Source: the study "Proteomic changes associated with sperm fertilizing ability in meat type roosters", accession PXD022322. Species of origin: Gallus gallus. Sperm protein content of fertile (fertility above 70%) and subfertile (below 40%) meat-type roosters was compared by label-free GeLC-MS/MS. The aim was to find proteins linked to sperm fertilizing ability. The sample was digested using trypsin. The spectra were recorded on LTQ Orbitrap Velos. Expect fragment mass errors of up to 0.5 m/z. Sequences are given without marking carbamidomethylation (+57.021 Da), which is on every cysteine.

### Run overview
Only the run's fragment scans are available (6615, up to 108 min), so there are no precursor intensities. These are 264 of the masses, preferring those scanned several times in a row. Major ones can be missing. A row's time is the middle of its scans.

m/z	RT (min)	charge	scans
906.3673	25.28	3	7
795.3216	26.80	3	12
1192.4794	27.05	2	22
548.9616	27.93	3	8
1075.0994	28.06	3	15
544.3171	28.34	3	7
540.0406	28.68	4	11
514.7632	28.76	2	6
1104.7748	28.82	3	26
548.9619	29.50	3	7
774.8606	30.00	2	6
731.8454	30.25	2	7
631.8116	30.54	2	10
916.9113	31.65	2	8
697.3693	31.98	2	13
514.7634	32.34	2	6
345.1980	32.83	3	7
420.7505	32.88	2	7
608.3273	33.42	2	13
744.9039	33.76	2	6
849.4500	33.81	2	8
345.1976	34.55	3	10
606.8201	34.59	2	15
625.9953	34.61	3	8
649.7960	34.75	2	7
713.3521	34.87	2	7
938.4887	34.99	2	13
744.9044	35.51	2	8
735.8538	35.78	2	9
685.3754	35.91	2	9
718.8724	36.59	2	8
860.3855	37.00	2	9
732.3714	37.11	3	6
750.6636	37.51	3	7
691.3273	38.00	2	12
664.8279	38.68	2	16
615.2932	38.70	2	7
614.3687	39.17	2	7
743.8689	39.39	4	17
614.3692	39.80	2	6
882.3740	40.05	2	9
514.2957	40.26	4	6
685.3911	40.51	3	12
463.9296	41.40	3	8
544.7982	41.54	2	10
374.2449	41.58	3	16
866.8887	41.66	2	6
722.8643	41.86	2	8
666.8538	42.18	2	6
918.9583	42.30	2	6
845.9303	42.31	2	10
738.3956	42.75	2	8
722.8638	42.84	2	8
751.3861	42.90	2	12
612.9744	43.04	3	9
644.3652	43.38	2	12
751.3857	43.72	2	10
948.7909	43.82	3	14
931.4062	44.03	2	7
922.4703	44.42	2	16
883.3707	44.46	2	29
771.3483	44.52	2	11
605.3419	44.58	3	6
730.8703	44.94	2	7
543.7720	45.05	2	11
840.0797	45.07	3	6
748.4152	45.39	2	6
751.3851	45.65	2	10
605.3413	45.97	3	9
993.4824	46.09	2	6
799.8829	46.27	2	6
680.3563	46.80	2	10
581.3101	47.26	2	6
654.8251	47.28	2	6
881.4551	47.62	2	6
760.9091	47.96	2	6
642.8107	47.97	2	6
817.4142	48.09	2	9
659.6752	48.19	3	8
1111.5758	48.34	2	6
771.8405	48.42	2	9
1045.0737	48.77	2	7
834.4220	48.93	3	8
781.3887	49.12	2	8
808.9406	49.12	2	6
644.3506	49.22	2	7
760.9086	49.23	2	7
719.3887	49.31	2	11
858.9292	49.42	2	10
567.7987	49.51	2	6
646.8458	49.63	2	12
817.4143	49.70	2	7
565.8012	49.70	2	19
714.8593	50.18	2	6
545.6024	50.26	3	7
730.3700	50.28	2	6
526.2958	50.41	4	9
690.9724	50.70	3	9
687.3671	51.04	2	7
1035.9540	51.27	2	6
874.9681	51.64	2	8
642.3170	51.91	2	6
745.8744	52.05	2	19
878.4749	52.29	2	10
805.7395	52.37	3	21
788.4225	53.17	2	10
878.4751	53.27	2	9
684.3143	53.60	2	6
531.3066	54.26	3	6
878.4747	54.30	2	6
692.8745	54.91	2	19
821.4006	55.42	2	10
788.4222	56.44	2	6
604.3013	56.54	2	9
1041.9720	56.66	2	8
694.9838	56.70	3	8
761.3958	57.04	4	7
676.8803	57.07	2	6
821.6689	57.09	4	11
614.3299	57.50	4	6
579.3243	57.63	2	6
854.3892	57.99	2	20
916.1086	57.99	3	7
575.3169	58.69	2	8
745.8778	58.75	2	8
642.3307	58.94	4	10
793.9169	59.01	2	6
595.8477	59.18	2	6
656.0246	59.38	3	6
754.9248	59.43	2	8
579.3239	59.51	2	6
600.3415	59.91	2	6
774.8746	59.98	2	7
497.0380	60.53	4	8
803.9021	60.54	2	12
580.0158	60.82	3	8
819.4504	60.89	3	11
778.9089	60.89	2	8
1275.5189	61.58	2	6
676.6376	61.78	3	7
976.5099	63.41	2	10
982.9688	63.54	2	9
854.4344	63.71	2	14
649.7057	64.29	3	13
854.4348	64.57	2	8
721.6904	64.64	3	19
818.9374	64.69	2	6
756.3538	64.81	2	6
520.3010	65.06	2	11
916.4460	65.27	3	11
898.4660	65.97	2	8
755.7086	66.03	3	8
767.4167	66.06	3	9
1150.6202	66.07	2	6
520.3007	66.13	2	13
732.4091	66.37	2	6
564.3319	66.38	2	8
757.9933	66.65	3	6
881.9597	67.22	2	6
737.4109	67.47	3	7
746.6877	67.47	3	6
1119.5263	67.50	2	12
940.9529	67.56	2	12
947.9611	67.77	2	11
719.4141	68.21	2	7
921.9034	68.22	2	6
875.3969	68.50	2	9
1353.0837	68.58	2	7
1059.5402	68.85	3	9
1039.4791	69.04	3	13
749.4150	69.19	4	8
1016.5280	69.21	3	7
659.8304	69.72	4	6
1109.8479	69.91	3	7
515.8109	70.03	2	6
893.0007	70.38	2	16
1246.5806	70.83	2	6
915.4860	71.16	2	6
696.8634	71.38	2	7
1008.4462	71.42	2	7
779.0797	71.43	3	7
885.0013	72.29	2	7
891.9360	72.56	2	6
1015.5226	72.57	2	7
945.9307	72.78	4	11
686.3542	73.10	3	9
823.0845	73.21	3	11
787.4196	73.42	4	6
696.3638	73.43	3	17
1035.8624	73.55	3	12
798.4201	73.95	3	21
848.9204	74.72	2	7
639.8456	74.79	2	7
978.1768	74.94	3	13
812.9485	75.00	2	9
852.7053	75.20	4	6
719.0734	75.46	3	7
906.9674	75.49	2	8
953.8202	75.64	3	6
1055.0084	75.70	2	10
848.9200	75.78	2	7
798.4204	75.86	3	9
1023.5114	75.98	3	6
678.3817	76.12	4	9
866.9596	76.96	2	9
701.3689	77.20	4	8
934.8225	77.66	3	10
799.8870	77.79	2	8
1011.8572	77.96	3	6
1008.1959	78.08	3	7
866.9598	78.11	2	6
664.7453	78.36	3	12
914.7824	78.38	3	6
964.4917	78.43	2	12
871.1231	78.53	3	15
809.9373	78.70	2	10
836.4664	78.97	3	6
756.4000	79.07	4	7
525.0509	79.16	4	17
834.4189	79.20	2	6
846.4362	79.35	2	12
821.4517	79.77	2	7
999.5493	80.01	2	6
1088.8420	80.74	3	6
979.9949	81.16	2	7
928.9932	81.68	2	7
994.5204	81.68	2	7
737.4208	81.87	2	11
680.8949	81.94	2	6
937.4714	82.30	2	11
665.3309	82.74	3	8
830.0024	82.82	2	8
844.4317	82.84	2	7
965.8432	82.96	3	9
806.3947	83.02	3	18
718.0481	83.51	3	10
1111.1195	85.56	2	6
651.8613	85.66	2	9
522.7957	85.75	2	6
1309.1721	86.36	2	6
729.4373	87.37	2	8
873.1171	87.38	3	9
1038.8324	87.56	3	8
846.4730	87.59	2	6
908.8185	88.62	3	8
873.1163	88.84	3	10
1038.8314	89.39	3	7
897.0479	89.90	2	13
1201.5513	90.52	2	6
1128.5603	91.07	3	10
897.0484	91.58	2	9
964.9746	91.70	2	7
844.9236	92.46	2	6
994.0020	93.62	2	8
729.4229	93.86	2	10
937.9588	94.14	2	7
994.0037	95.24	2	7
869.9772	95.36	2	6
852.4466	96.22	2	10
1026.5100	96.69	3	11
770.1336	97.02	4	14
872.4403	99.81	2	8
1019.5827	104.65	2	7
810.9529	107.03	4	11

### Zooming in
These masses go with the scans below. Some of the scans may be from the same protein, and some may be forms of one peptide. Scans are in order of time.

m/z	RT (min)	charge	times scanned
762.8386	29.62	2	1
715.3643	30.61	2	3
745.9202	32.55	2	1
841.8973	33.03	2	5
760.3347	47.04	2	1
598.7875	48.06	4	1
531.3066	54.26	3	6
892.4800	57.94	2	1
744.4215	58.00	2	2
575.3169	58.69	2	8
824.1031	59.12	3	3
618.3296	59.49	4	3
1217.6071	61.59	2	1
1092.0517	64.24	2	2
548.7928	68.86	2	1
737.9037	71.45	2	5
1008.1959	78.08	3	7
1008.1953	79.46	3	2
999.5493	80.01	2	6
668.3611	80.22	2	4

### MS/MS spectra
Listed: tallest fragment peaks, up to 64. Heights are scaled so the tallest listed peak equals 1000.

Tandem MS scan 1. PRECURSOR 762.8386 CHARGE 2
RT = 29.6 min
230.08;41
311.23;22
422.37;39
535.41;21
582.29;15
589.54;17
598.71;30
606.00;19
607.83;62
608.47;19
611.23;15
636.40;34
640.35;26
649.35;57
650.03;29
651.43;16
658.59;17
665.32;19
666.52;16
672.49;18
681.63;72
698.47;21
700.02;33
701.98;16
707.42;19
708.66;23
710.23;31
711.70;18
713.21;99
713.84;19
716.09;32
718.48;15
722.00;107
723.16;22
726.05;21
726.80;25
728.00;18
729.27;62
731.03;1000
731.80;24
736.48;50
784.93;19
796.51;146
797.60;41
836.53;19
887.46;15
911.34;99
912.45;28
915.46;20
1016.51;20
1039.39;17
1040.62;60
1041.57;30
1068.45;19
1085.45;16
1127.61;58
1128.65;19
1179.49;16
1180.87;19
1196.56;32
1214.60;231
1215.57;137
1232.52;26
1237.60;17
Likeliest peptide: YM[Oxidation]SSEDCTIFKK
Certainty: 0.99
Fragment matches:
- y3, 422.37
- y4, 535.41
- y5, 636.40
- y6, 796.51
- y7, 911.34
- y8, 1040.62
- y9, 1127.61
- y10, 1214.60
- y10(2+), 607.83
- b2, 311.23
- b6, 729.27
- y10-H2O, 1196.56
- b10-H2O, 1232.52
- y6 13C, 797.60
- y7 13C, 912.45
- y8 13C, 1041.57
- y9 13C, 1128.65
- y10 13C, 1215.57

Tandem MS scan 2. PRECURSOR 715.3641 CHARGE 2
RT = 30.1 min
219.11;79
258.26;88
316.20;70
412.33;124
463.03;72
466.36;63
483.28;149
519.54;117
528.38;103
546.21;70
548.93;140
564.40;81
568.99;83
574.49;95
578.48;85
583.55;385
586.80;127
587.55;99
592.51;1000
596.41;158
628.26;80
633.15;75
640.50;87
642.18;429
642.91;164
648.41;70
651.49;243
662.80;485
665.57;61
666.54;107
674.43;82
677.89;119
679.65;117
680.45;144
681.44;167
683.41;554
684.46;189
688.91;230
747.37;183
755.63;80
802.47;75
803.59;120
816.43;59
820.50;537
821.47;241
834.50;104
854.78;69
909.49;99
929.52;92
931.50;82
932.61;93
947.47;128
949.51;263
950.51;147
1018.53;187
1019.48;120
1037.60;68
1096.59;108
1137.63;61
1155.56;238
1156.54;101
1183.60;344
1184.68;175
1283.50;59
Likeliest peptide: FVSFEHSLAHQK
Certainty: 0.99
Fragment matches:
- y3, 412.33
- y4, 483.28
- y5, 596.41
- y6, 683.41
- y7, 820.50
- y8, 949.51
- y9, 1096.59
- y9(2+), 548.93
- y10, 1183.60
- y10(2+), 592.51
- b6, 747.37
- b7, 834.50
- b8, 947.47
- b9, 1018.53
- b10, 1155.56
- b11, 1283.50
- y2-NH3, 258.26
- y7-H2O, 802.47
- y8-H2O, 931.50
- y10-H2O(2+), 583.55
- b3-H2O, 316.20
- b7-H2O, 816.43
- b8-H2O, 929.52
- b10-H2O, 1137.63
- a2, 219.11
- b10(2+) or y5-H2O, 578.48
- y11(2+) or b11(2+), 642.18
- y6 13C, 684.46
- y7 13C, 821.47
- y8 13C, 950.51
- b9 13C, 1019.48
- b10 13C, 1156.54
- y10 13C, 1184.68

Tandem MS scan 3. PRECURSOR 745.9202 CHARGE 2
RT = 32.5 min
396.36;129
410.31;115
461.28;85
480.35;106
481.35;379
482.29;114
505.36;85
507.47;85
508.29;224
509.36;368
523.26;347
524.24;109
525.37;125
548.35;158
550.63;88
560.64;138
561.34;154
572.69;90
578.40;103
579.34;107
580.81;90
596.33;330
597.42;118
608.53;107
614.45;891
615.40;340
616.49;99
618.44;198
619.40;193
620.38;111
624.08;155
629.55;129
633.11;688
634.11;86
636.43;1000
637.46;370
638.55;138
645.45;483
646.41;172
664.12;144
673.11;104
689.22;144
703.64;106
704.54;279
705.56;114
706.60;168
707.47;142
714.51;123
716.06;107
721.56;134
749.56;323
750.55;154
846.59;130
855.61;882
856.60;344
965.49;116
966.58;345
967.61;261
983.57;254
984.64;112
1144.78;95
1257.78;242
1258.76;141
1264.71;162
Likeliest peptide: LISGHQLPPSNLSK
Certainty: 0.99
Fragment matches:
- y4, 461.28
- y5, 548.35
- y6, 645.45
- y8, 855.61
- y9, 983.57
- y12, 1264.71
- y12(2+), 633.11
- b5, 508.29
- b6, 636.43
- b7, 749.56
- b8, 846.59
- b11, 1144.78
- b12, 1257.78
- y9-NH3, 966.58
- b6-H2O, 618.44
- a5, 480.35
- a6, 608.53
- a7, 721.56
- b6 13C, 637.46
- y6 13C, 646.41
- b7 13C, 750.55
- y8 13C, 856.60
- y9-NH3 13C, 967.61
- y9 13C, 984.64
- b12 13C, 1258.76

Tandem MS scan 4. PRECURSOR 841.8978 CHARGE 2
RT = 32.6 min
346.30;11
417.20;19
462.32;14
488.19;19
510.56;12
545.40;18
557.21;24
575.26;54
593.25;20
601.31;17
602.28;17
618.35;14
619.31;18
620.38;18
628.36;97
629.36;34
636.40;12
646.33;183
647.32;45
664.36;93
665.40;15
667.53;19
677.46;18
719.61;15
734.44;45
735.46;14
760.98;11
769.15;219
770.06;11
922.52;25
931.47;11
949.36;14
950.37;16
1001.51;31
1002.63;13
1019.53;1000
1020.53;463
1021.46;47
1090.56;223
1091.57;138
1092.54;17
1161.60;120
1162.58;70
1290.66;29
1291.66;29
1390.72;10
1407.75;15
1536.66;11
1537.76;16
Likeliest peptide: GTSFEAAPTSGGSASVEK
Certainty: 0.99
Fragment matches:
- y4, 462.32
- y8, 734.44
- y10, 922.52
- y11, 1019.53
- y12, 1090.56
- y13, 1161.60
- b6, 593.25
- b7, 664.36
- y11-H2O, 1001.51
- b6-H2O, 575.26
- b7-H2O, 646.33
- b10-H2O, 931.47
- b7 13C, 665.40
- y8 13C, 735.46
- y11-H2O 13C, 1002.63
- y11 13C, 1020.53
- y12 13C, 1091.57
- y13 13C, 1162.58

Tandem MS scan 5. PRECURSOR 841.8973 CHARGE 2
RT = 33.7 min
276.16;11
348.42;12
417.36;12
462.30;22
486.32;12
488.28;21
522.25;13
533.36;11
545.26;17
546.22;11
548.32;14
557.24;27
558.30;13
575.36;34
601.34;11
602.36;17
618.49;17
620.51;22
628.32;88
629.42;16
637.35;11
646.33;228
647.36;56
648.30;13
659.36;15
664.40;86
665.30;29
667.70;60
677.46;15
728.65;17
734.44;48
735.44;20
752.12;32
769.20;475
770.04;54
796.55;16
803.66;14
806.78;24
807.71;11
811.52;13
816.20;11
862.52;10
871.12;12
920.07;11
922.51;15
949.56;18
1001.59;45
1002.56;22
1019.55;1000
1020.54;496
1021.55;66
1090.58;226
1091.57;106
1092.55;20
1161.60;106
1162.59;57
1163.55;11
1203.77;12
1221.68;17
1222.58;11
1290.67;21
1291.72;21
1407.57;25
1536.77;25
Same precursor as scan 4. The peaks in common include scan 4's b7, y4, y8, y11, y12 and y13.
Likeliest peptide: GTSFEAAPTSGGSASVEK
Certainty: 0.99
Fragment matches:
- y2, 276.16
- y4, 462.30
- y5, 533.36
- y6, 620.51
- y8, 734.44
- y11, 1019.55
- y12, 1090.58
- y13, 1161.60
- b7, 664.40
- b16, 1407.57
- b17, 1536.77
- y11-H2O, 1001.59
- b6-H2O, 575.36
- b7-H2O, 646.33
- b7 13C, 665.30
- y8 13C, 735.44
- y11 13C, 1020.54
- y12 13C, 1091.57
- y13 13C, 1162.59

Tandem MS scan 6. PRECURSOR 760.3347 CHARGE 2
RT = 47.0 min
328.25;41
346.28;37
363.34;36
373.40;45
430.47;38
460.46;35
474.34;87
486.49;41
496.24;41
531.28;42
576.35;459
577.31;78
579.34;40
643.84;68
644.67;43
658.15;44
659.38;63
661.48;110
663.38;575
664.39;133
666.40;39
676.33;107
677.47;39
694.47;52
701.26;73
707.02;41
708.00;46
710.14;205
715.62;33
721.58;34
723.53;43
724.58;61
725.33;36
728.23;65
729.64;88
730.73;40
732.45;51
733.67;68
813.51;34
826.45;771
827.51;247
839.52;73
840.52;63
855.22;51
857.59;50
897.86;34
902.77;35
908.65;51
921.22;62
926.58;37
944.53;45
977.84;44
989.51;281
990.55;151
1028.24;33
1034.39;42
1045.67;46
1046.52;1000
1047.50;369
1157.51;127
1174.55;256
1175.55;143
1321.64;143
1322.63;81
Likeliest peptide: TPFQGYYSPCSGR
Certainty: 0.99
Fragment matches:
- y5, 576.35
- y6, 663.38
- y7, 826.45
- y8, 989.51
- y9, 1046.52
- y10, 1174.55
- y11, 1321.64
- y11(2+), 661.48
- y12(2+), 710.14
- b3, 346.28
- b4, 474.34
- b5, 531.28
- b6, 694.47
- b7, 857.59
- b8, 944.53
- y10-NH3, 1157.51
- b3-H2O, 328.25
- b6-H2O, 676.33
- b7-H2O, 839.52
- b8-H2O, 926.58
- a6, 666.40
- y5 13C, 577.31
- y6 13C, 664.39
- y7 13C, 827.51
- y8 13C, 990.55
- y9 13C, 1047.50
- y10 13C, 1175.55
- y11 13C, 1322.63

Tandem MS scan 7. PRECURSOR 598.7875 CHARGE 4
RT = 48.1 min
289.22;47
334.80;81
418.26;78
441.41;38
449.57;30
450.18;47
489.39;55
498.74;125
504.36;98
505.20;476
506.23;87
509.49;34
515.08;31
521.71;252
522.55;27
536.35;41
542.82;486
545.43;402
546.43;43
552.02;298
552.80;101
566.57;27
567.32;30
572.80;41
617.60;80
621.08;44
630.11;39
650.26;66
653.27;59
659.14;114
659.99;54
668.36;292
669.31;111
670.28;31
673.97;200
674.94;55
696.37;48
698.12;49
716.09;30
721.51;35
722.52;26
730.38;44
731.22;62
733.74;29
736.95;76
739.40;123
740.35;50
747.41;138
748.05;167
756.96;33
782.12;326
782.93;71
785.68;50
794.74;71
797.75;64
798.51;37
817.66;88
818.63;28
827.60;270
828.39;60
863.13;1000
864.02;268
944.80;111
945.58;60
Likeliest peptide: AIVHRNEFHEIFCAYSENR
Certainty: 0.99
Fragment matches:
- y3, 418.26
- y4, 505.20
- y5, 668.36
- y5(2+), 334.80
- y6, 739.40
- b11(2+), 673.97
- b12(2+), 747.41
- b12(3+), 498.74
- b13(2+), 827.60
- b13(3+), 552.02
- b14(2+), 863.13
- b15(2+), 944.80
- b16(3+), 659.14
- y4 13C, 506.23
- y5 13C, 669.31
- y6 13C, 740.35

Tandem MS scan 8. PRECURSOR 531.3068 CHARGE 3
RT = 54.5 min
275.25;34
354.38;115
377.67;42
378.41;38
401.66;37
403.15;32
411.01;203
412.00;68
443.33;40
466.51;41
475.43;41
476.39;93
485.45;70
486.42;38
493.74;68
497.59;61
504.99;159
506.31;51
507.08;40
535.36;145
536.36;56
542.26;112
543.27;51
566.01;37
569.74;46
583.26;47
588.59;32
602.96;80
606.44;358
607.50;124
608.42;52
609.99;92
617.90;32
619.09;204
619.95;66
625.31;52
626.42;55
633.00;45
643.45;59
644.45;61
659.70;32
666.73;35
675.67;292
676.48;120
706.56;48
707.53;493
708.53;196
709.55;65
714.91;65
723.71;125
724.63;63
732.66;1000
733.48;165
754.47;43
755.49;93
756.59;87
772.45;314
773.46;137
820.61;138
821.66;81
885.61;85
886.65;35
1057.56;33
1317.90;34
Likeliest peptide: KNLADTELTAFLKK
Certainty: 0.99
Fragment matches:
- y2, 275.25
- y4, 535.36
- y5, 606.44
- y6, 707.53
- y6(2+), 354.38
- y7, 820.61
- y7(2+), 411.01
- y8(2+), 475.43
- y11(2+), 619.09
- y12(2+), 675.67
- y13(2+), 732.66
- b5, 542.26
- b6, 643.45
- b7, 772.45
- b8, 885.61
- b8(2+), 443.33
- b9(2+), 493.74
- b10, 1057.56
- b11(2+), 602.96
- b12, 1317.90
- y11-H2O(2+), 609.99
- b6-H2O, 625.31
- b6-NH3, 626.42
- b7-H2O, 754.47
- b13(2+) or y13-H2O(2+), 723.71
- y4 13C, 536.36
- b5 13C, 543.27
- y5 13C, 607.50
- y6 13C, 708.53
- b7 13C, 773.46
- y7 13C, 821.66
- b8 13C, 886.65

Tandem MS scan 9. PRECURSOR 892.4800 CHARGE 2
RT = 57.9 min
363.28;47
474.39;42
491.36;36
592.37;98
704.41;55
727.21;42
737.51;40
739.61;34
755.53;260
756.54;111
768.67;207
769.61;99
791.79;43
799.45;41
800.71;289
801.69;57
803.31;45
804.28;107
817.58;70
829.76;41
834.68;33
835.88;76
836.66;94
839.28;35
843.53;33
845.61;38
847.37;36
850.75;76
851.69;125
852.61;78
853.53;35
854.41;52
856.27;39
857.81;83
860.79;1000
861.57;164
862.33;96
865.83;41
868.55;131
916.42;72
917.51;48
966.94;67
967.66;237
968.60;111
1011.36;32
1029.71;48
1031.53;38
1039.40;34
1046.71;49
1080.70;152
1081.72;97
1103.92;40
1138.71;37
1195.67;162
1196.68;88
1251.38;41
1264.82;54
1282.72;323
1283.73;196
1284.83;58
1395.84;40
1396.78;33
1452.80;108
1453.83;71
Likeliest peptide: IAM[Oxidation]GLSDLVIYTKSEK
Certainty: 0.99
Fragment matches:
- y3, 363.28
- y4, 491.36
- y5, 592.37
- y6, 755.53
- y7, 868.55
- y8, 967.66
- y9, 1080.70
- y10, 1195.67
- y11, 1282.72
- y12, 1395.84
- y13, 1452.80
- y14(2+), 800.71
- b7, 704.41
- b8, 817.58
- b9, 916.42
- b10, 1029.71
- y6-H2O, 737.51
- y11-H2O, 1264.82
- b8-H2O, 799.45
- y6 13C, 756.54
- b9 13C, 917.51
- y8 13C, 968.60
- y9 13C, 1081.72
- y10 13C, 1196.68
- y11 13C, 1283.73
- y12 13C, 1396.78
- y13 13C, 1453.83

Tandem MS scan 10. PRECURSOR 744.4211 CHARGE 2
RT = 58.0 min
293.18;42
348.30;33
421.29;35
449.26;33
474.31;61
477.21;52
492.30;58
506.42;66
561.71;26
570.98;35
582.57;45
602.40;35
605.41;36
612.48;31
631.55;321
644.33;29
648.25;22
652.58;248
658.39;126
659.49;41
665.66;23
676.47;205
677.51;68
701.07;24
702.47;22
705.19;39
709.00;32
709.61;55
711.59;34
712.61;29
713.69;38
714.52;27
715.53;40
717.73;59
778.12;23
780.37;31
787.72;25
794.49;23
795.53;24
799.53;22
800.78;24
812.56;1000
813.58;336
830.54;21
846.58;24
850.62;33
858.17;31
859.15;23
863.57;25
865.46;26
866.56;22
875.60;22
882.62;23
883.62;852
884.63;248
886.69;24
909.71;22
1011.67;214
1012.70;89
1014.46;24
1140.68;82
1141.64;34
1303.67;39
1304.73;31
Likeliest peptide: AIYEKAPLQLWR
Certainty: 0.99
Fragment matches:
- y3, 474.31
- y4, 602.40
- y5, 715.53
- y6, 812.56
- y7, 883.62
- y8, 1011.67
- y8(2+), 506.42
- y9, 1140.68
- y9(2+), 570.98
- y10(2+), 652.58
- y11(2+), 709.00
- b3, 348.30
- b4, 477.21
- b5, 605.41
- b6, 676.47
- b8, 886.69
- y6-H2O, 794.49
- y6-NH3, 795.53
- b6-H2O, 658.39
- a4, 449.26
- b6 13C, 677.51
- y6 13C, 813.58
- y7 13C, 884.63
- y8 13C, 1012.70
- y9 13C, 1141.64

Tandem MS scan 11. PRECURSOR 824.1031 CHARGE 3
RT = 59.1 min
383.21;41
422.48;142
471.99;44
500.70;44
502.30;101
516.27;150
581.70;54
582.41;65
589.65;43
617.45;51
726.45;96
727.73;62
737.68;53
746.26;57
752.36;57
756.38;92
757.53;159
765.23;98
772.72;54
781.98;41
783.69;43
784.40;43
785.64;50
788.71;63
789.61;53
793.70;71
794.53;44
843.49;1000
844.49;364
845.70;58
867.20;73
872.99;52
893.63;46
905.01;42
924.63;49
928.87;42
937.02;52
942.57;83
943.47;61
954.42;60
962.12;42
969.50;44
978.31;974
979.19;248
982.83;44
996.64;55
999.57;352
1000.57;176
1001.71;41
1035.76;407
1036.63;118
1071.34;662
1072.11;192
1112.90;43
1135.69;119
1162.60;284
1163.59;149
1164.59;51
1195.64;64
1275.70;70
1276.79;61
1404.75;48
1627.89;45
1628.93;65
Likeliest peptide: SNKADPLVQLEIYGVPEDQAKR
Certainty: 0.99
Fragment matches:
- y4, 502.30
- y5, 617.45
- y7, 843.49
- y7(2+), 422.48
- y8, 942.57
- y9, 999.57
- y10, 1162.60
- y11, 1275.70
- y12, 1404.75
- y15(2+), 872.99
- y17(2+), 978.31
- y18(2+), 1035.76
- y19(2+), 1071.34
- y20(3+), 757.53
- b5, 516.27
- b7, 726.45
- b11, 1195.64
- b14(2+), 765.23
- b15, 1627.89
- b4-H2O, 383.21
- b14-NH3(2+) or b14-H2O(2+), 756.38
- y7 13C, 844.49
- y8 13C, 943.47
- y9 13C, 1000.57
- y10 13C, 1163.59
- y11 13C, 1276.79

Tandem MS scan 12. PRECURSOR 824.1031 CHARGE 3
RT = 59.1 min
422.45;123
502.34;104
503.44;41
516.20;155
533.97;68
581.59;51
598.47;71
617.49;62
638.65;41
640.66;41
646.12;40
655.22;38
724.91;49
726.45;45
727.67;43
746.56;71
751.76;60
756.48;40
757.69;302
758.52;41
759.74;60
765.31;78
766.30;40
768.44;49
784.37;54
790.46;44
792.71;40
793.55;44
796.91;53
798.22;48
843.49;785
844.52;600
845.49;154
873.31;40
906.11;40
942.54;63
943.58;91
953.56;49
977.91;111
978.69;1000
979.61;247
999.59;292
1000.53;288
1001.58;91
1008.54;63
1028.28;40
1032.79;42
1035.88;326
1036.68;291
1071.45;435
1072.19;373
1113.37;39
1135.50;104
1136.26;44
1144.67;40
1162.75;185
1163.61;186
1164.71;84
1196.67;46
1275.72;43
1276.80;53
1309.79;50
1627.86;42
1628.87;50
The same precursor as scan 11 and at about the same time. The peaks in common include scan 11's y8, y9, y10, y11, y15(2+), y17(2+), y18(2+) and y19(2+).
Likeliest peptide: SNKADPLVQLEIYGVPEDQAKR
Certainty: 0.99
Fragment matches:
- y4, 502.34
- y5, 617.49
- y6, 746.56
- y7, 843.49
- y7(2+), 422.45
- y8, 942.54
- y9, 999.59
- y10, 1162.75
- y11, 1275.72
- y11(2+), 638.65
- y13(2+), 759.74
- y15(2+), 873.31
- y17(2+), 977.91
- y18(2+), 1035.88
- y19(2+), 1071.45
- y20(2+), 1135.50
- b5, 516.20
- b7, 726.45
- b9, 953.56
- b10(2+), 533.97
- b11(2+), 598.47
- y10-H2O, 1144.67
- y14-NH3, 1628.87
- y4 13C, 503.44

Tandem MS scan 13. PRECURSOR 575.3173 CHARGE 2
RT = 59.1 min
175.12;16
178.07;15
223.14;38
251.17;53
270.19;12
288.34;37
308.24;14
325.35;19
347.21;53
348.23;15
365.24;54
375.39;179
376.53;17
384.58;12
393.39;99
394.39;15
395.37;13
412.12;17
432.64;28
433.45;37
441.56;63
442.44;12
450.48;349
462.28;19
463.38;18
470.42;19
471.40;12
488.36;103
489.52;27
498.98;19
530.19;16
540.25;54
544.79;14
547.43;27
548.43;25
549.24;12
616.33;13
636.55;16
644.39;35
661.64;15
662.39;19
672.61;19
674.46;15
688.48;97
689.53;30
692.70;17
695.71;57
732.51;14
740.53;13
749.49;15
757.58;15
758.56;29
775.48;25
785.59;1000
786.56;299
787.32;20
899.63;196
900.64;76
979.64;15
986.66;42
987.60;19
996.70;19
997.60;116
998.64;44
Likeliest peptide: YSNPLSLSIR
Certainty: 0.99
Fragment matches:
- y3, 375.39
- y4, 488.36
- y6, 688.48
- y7, 785.59
- y7(2+), 393.39
- y8, 899.63
- y8(2+), 450.48
- y9, 986.66
- b2, 251.17
- b3, 365.24
- b7, 775.48
- b3-H2O, 347.21
- b6-H2O, 644.39
- b7-NH3, 758.56
- a2, 223.14
- a5, 547.43
- y3 13C, 376.53
- y4 13C, 489.52
- y6 13C, 689.53
- y7 13C, 786.56
- y8 13C, 900.64
- y9 13C, 987.60

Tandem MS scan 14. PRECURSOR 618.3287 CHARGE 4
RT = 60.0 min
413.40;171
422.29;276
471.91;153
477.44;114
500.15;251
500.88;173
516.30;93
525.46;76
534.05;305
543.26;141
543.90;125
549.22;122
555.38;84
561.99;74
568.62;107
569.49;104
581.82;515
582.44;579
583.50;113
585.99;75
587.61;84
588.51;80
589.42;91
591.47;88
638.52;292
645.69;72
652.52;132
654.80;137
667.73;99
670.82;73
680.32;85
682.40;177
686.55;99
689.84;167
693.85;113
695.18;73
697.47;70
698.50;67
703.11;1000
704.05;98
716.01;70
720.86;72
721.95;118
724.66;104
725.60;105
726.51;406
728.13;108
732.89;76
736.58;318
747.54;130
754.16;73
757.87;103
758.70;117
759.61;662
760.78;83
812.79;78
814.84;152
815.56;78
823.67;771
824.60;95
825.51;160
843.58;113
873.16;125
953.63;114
Same neutral mass as scan 11, in a different charge state. The peaks in common include scan 11's b5, b7, y7 and y15(2+).
Likeliest peptide: SNKADPLVQLEIYGVPEDQAKR
Certainty: 0.90
Fragment matches:
- y7, 843.58
- y8(2+), 471.91
- y10(2+), 581.82
- y11(2+), 638.52
- y12(2+), 703.11
- y13(2+), 759.61
- y14(2+), 823.67
- y15(2+), 873.16
- y15(3+), 582.44
- b5, 516.30
- b7, 726.51
- b9, 953.63
- b9(2+), 477.44
- b10(2+), 534.05
- b12(2+), 654.80
- b13(2+), 736.58
- b8 or y7-H2O, 825.51

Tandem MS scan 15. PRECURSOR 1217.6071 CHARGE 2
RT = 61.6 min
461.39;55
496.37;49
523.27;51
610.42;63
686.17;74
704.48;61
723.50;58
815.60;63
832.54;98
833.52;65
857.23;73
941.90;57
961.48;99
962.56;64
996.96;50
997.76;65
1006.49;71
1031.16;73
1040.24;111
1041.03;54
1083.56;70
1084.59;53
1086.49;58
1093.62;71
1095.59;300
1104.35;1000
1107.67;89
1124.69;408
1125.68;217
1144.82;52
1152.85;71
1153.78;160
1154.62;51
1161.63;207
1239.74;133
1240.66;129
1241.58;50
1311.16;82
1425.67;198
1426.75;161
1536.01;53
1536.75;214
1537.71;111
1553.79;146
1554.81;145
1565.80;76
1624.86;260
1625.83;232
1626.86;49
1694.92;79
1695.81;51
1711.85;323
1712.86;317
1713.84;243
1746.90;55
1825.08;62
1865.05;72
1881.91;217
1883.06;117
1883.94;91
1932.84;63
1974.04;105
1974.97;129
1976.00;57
Likeliest peptide: INPVEGISAQWDYEKNEWKK
Certainty: 0.99
Fragment matches:
- y3, 461.39
- y5, 704.48
- y6, 832.54
- y7, 961.48
- y8, 1124.69
- y9, 1239.74
- y10, 1425.67
- y11, 1553.79
- y12, 1624.86
- y13, 1711.85
- y14, 1825.08
- y15, 1881.91
- y18(2+), 1104.35
- b6, 610.42
- b7, 723.50
- b17, 1974.04
- y6-NH3, 815.60
- y8-NH3, 1107.67
- y11-NH3, 1536.75
- y13-NH3, 1694.92
- y15-NH3, 1865.05
- y6 13C, 833.52
- y7 13C, 962.56
- y8 13C, 1125.68
- y9 13C, 1240.66
- y10 13C, 1426.75
- y11-NH3 13C, 1537.71
- y11 13C, 1554.81
- y12 13C, 1625.83
- y13-NH3 13C, 1695.81
- y13 13C, 1712.86
- y15 13C, 1883.06
- b17 13C, 1974.97

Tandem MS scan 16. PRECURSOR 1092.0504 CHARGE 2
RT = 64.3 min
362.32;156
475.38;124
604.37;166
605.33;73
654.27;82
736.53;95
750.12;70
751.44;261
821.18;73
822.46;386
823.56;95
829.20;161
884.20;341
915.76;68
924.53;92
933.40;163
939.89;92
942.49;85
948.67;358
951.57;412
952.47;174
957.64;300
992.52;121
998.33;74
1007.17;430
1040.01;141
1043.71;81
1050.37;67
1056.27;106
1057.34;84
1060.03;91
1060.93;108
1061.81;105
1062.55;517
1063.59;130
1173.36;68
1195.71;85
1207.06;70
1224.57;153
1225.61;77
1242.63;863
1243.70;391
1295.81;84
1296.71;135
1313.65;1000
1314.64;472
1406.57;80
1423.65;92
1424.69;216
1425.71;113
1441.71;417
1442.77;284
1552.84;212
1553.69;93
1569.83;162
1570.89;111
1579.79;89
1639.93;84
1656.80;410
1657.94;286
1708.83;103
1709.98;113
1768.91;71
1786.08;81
Likeliest peptide: GIVEQSQQAYQEAFEISKK
Certainty: 0.99
Fragment matches:
- y3, 362.32
- y4, 475.38
- y5, 604.37
- y6, 751.44
- y7, 822.46
- y8, 951.57
- y10, 1242.63
- y11, 1313.65
- y12, 1441.71
- y13, 1569.83
- y14, 1656.80
- y14(2+), 829.20
- y16(2+), 957.64
- y17(2+), 1007.17
- b14, 1579.79
- b15, 1708.83
- y9-NH3, 1062.55
- y10-H2O, 1224.57
- y11-NH3, 1296.71
- y12-H2O, 1423.65
- y12-NH3, 1424.69
- y13-NH3, 1552.84
- y16-H2O(2+), 948.67
- b9-NH3, 924.53
- y5 13C, 605.33
- y7 13C, 823.56
- y8 13C, 952.47
- y10 13C, 1243.70
- y11 13C, 1314.64
- y12-NH3 13C, 1425.71
- y12 13C, 1442.77
- y13-NH3 13C, 1553.69
- y13 13C, 1570.89
- y14 13C, 1657.94
- b15 13C, 1709.98

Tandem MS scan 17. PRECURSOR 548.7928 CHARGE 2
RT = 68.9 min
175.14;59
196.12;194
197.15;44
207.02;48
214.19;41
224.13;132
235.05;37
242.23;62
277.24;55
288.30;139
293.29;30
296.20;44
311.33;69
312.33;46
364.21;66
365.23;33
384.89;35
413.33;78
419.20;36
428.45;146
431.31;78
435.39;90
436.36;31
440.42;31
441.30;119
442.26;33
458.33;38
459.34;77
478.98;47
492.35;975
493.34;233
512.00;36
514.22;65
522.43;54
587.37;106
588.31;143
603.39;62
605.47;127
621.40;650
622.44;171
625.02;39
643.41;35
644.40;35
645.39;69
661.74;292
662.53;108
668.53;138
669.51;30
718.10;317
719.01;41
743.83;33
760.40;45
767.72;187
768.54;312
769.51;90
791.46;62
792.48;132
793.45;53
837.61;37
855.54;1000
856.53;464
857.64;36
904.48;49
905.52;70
Likeliest peptide: QLSFEGFIR
Certainty: 0.99
Fragment matches:
- y1, 175.14
- y2, 288.30
- y3, 435.39
- y4, 492.35
- y5, 621.40
- y6, 768.54
- y7, 855.54
- y7(2+), 428.45
- b2, 242.23
- b5, 605.47
- y5-H2O, 603.39
- y7-H2O, 837.61
- b2-H2O, 224.13
- b4-H2O, 458.33
- b4-NH3, 459.34
- b5-H2O, 587.37
- b5-NH3, 588.31
- b6-H2O, 644.40
- b6-NH3, 645.39
- b7-H2O, 791.46
- b7-NH3, 792.48
- b8-H2O, 904.48
- b8-NH3, 905.52
- a2, 214.19
- y3 13C, 436.36
- y4 13C, 493.34
- y5 13C, 622.44
- y6 13C, 769.51
- b7-NH3 13C, 793.45
- y7 13C, 856.53

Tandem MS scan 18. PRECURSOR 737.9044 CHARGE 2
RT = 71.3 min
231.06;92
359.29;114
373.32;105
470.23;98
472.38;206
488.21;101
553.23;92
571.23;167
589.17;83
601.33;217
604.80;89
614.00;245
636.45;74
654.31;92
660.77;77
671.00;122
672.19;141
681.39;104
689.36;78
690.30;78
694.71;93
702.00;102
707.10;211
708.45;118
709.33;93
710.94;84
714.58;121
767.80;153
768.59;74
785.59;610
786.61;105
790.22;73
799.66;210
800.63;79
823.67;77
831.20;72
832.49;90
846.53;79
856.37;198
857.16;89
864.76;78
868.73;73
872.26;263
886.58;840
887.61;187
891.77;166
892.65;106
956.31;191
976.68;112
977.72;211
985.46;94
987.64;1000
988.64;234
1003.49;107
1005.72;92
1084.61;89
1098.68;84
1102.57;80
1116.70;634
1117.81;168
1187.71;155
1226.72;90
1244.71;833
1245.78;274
Likeliest peptide: TEGAETTALEVILK
Certainty: 0.99
Fragment matches:
- y3, 373.32
- y4, 472.38
- y5, 601.33
- y6, 714.58
- y7, 785.59
- y8, 886.58
- y9, 987.64
- y10, 1116.70
- y11, 1187.71
- y12, 1244.71
- b2, 231.06
- b4, 359.29
- b5, 488.21
- b6, 589.17
- b7, 690.30
- b10, 1003.49
- b11, 1102.57
- y10-H2O, 1098.68
- y12-H2O, 1226.72
- b5-H2O, 470.23
- b6-H2O, 571.23
- b9-H2O, 856.37
- b10-H2O, 985.46
- b11-H2O, 1084.61
- a9, 846.53
- y7 13C, 786.61
- y8 13C, 887.61
- y9 13C, 988.64
- y10 13C, 1117.81
- y12 13C, 1245.78

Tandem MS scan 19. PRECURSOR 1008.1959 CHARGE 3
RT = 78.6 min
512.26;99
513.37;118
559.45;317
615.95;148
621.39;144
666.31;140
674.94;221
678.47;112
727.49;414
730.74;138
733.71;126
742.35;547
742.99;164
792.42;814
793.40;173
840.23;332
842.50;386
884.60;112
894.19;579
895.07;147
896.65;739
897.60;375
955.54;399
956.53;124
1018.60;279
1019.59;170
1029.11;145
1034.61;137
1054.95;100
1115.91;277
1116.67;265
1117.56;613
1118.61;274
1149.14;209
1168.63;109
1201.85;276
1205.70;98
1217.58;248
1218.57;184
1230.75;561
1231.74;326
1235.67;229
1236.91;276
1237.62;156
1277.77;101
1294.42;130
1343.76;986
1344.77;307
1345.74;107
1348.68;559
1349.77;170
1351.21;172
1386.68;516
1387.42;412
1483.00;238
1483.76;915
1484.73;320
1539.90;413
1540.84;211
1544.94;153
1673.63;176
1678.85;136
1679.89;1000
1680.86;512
Likeliest peptide: HIADLAGNPEVILPVPAFNVINGGSHAGNK at M+1
Certainty: 0.90
Fragment matches:
- y8, 727.49
- y15(2+), 742.35
- y17, 1678.85
- y17(2+), 840.23
- y18(2+), 896.65
- y22(2+), 1115.91
- y25(2+), 1236.91
- y28(2+), 1386.68
- b6, 621.39
- b7, 678.47
- b8, 792.42
- b10, 1018.60
- b11, 1117.56
- b11(2+), 559.45
- b12, 1230.75
- b12(2+), 615.95
- b13, 1343.76
- b15, 1539.90
- b20(2+), 1034.61
- b8 13C, 793.40
- b10 13C, 1019.59
- b11 13C, 1118.61
- b12 13C, 1231.74
- b13 13C, 1344.77
- b15 13C, 1540.84

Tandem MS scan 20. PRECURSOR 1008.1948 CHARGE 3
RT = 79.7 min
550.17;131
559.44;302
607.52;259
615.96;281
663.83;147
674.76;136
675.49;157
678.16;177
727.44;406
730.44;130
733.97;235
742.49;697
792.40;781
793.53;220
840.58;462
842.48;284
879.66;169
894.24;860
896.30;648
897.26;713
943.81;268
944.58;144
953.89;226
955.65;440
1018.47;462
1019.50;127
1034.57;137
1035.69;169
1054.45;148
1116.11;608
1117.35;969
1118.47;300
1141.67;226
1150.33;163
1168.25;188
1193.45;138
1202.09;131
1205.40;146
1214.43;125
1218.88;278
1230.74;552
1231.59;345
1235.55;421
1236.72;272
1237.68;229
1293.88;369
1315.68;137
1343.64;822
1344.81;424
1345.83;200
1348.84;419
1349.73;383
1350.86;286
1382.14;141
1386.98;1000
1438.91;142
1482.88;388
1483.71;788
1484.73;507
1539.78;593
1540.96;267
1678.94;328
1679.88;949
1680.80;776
Likeliest peptide: HIADLAGNPEVILPVPAFNVINGGSHAGNK at M+1
Certainty: 0.90
Fragment matches:
- y8, 727.44
- y15, 1482.88
- y17, 1678.94
- y18(2+), 896.30
- b5, 550.17
- b7, 678.16
- b8, 792.40
- b10, 1018.47
- b11(2+), 559.44
- b12, 1230.74
- b12(2+), 615.96
- b13, 1343.64
- b15, 1539.78
- b20(2+), 1034.57
- b24(2+), 1205.40
- a13, 1315.68
- b8 13C, 793.53
- b10 13C, 1019.50
- b12 13C, 1231.59
- b13 13C, 1344.81
- b15 13C, 1540.96

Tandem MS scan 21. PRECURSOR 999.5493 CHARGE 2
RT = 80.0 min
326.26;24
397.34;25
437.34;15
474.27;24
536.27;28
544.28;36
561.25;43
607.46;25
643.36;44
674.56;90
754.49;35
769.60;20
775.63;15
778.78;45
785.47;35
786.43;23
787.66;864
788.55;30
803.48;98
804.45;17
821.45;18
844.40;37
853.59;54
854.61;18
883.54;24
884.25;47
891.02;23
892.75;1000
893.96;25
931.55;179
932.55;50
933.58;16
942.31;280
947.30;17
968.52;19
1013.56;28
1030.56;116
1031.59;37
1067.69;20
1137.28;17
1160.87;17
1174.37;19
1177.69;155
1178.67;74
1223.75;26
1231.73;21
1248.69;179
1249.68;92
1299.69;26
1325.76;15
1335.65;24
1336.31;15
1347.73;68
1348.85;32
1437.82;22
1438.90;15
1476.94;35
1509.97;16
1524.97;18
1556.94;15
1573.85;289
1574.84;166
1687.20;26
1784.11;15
Likeliest peptide: DVPLPEVAFVKELSAQQK
Certainty: 0.99
Fragment matches:
- y4, 474.27
- y5, 561.25
- y8, 931.55
- y9, 1030.56
- y10, 1177.69
- y11, 1248.69
- y12, 1347.73
- y13, 1476.94
- y14, 1573.85
- y14(2+), 787.66
- y16(2+), 892.75
- y17(2+), 942.31
- b8, 821.45
- b9, 968.52
- b10, 1067.69
- b13, 1437.82
- y5-NH3, 544.28
- y7-H2O, 785.47
- y9-NH3, 1013.56
- y11-NH3, 1231.73
- y16-H2O(2+), 883.54
- a4, 397.34
- y12(2+) or y6, 674.56
- y7 or b8-H2O, 803.48
- y8 13C, 932.55
- y9 13C, 1031.59
- y11 13C, 1249.68
- y12 13C, 1348.85
- b13 13C, 1438.90
- y14 13C, 1574.84

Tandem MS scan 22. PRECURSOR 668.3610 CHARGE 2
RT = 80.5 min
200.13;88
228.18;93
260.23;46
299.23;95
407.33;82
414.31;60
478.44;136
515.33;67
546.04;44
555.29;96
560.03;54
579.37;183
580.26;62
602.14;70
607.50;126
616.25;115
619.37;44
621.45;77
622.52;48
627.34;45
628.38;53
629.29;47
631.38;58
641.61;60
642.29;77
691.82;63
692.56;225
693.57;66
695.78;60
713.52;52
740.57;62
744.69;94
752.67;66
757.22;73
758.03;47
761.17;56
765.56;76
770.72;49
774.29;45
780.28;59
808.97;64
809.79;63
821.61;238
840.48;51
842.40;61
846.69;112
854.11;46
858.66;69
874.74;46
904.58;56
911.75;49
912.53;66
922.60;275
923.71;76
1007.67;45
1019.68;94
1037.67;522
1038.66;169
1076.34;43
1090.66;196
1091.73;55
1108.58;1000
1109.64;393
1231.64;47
Likeliest peptide: NLADTELTAFLK
Certainty: 0.99
Fragment matches:
- y2, 260.23
- y3, 407.33
- y4, 478.44
- y5, 579.37
- y6, 692.56
- y7, 821.61
- y8, 922.60
- y9, 1037.67
- y10, 1108.58
- y10(2+), 555.29
- b2, 228.18
- b3, 299.23
- b4, 414.31
- b5, 515.33
- b8, 858.66
- y8-H2O, 904.58
- y9-H2O, 1019.68
- y10-H2O, 1090.66
- b6-NH3, 627.34
- b8-H2O, 840.48
- b9-NH3, 912.53
- a2, 200.13
- y5 13C, 580.26
- y6 13C, 693.57
- y8 13C, 923.71
- y9 13C, 1038.66
- y10 13C, 1109.64

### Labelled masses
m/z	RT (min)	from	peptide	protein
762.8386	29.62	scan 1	YM[Oxidation]SSEDCTIFKK	PLCZ1
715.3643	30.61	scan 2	FVSFEHSLAHQK	PLCZ1
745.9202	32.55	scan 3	LISGHQLPPSNLSK	PLCZ1
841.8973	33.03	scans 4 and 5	GTSFEAAPTSGGSASVEK	ETFA
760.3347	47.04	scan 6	TPFQGYYSPCSGR	C9orf24
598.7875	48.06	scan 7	AIVHRNEFHEIFCAYSENR	PLCZ1
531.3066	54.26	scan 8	KNLADTELTAFLKK	PLCZ1
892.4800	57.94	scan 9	IAM[Oxidation]GLSDLVIYTKSEK	PLCZ1
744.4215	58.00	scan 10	AIYEKAPLQLWR	C9orf24
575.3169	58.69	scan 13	YSNPLSLSIR	PLCZ1
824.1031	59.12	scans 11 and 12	SNKADPLVQLEIYGVPEDQAKR	PLCZ1
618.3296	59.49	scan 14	SNKADPLVQLEIYGVPEDQAKR	PLCZ1
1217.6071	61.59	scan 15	INPVEGISAQWDYEKNEWKK	COX4I1
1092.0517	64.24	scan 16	GIVEQSQQAYQEAFEISKK	YWHAZ
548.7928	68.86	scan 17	QLSFEGFIR	PLCZ1
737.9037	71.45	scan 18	TEGAETTALEVILK	PLCZ1
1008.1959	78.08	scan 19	HIADLAGNPEVILPVPAFNVINGGSHAGNK at M+1	ENO1
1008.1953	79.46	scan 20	HIADLAGNPEVILPVPAFNVINGGSHAGNK at M+1	ENO1
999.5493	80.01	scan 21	DVPLPEVAFVKELSAQQK	COX4I1
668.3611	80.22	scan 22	NLADTELTAFLK	PLCZ1

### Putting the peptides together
- Scans 1, 2, 3, 7, 8, 9, 11, 12, 13, 14, 17, 18 and 22: 11 peptides of 1-phosphatidylinositol 4,5-bisphosphate phosphodiesterase zeta-1 (PLCZ1, Q2VRL0). These scans cover residues 68-100, 105-118, 130-150, 373-400 and 507-552 of its 637 residues.
- Scans 6 and 10: 2 peptides of Sperm microtubule inner protein 6 (C9orf24, A0A8V0Y8P9). These scans cover residues 28-39 and 188-200 of its 293 residues.
- Scans 15 and 21: 2 peptides of Cytochrome c oxidase subunit 4 (COX4I1, A0A8V0XW68). These scans cover residues 122-139 and 229-248 of its 248 residues.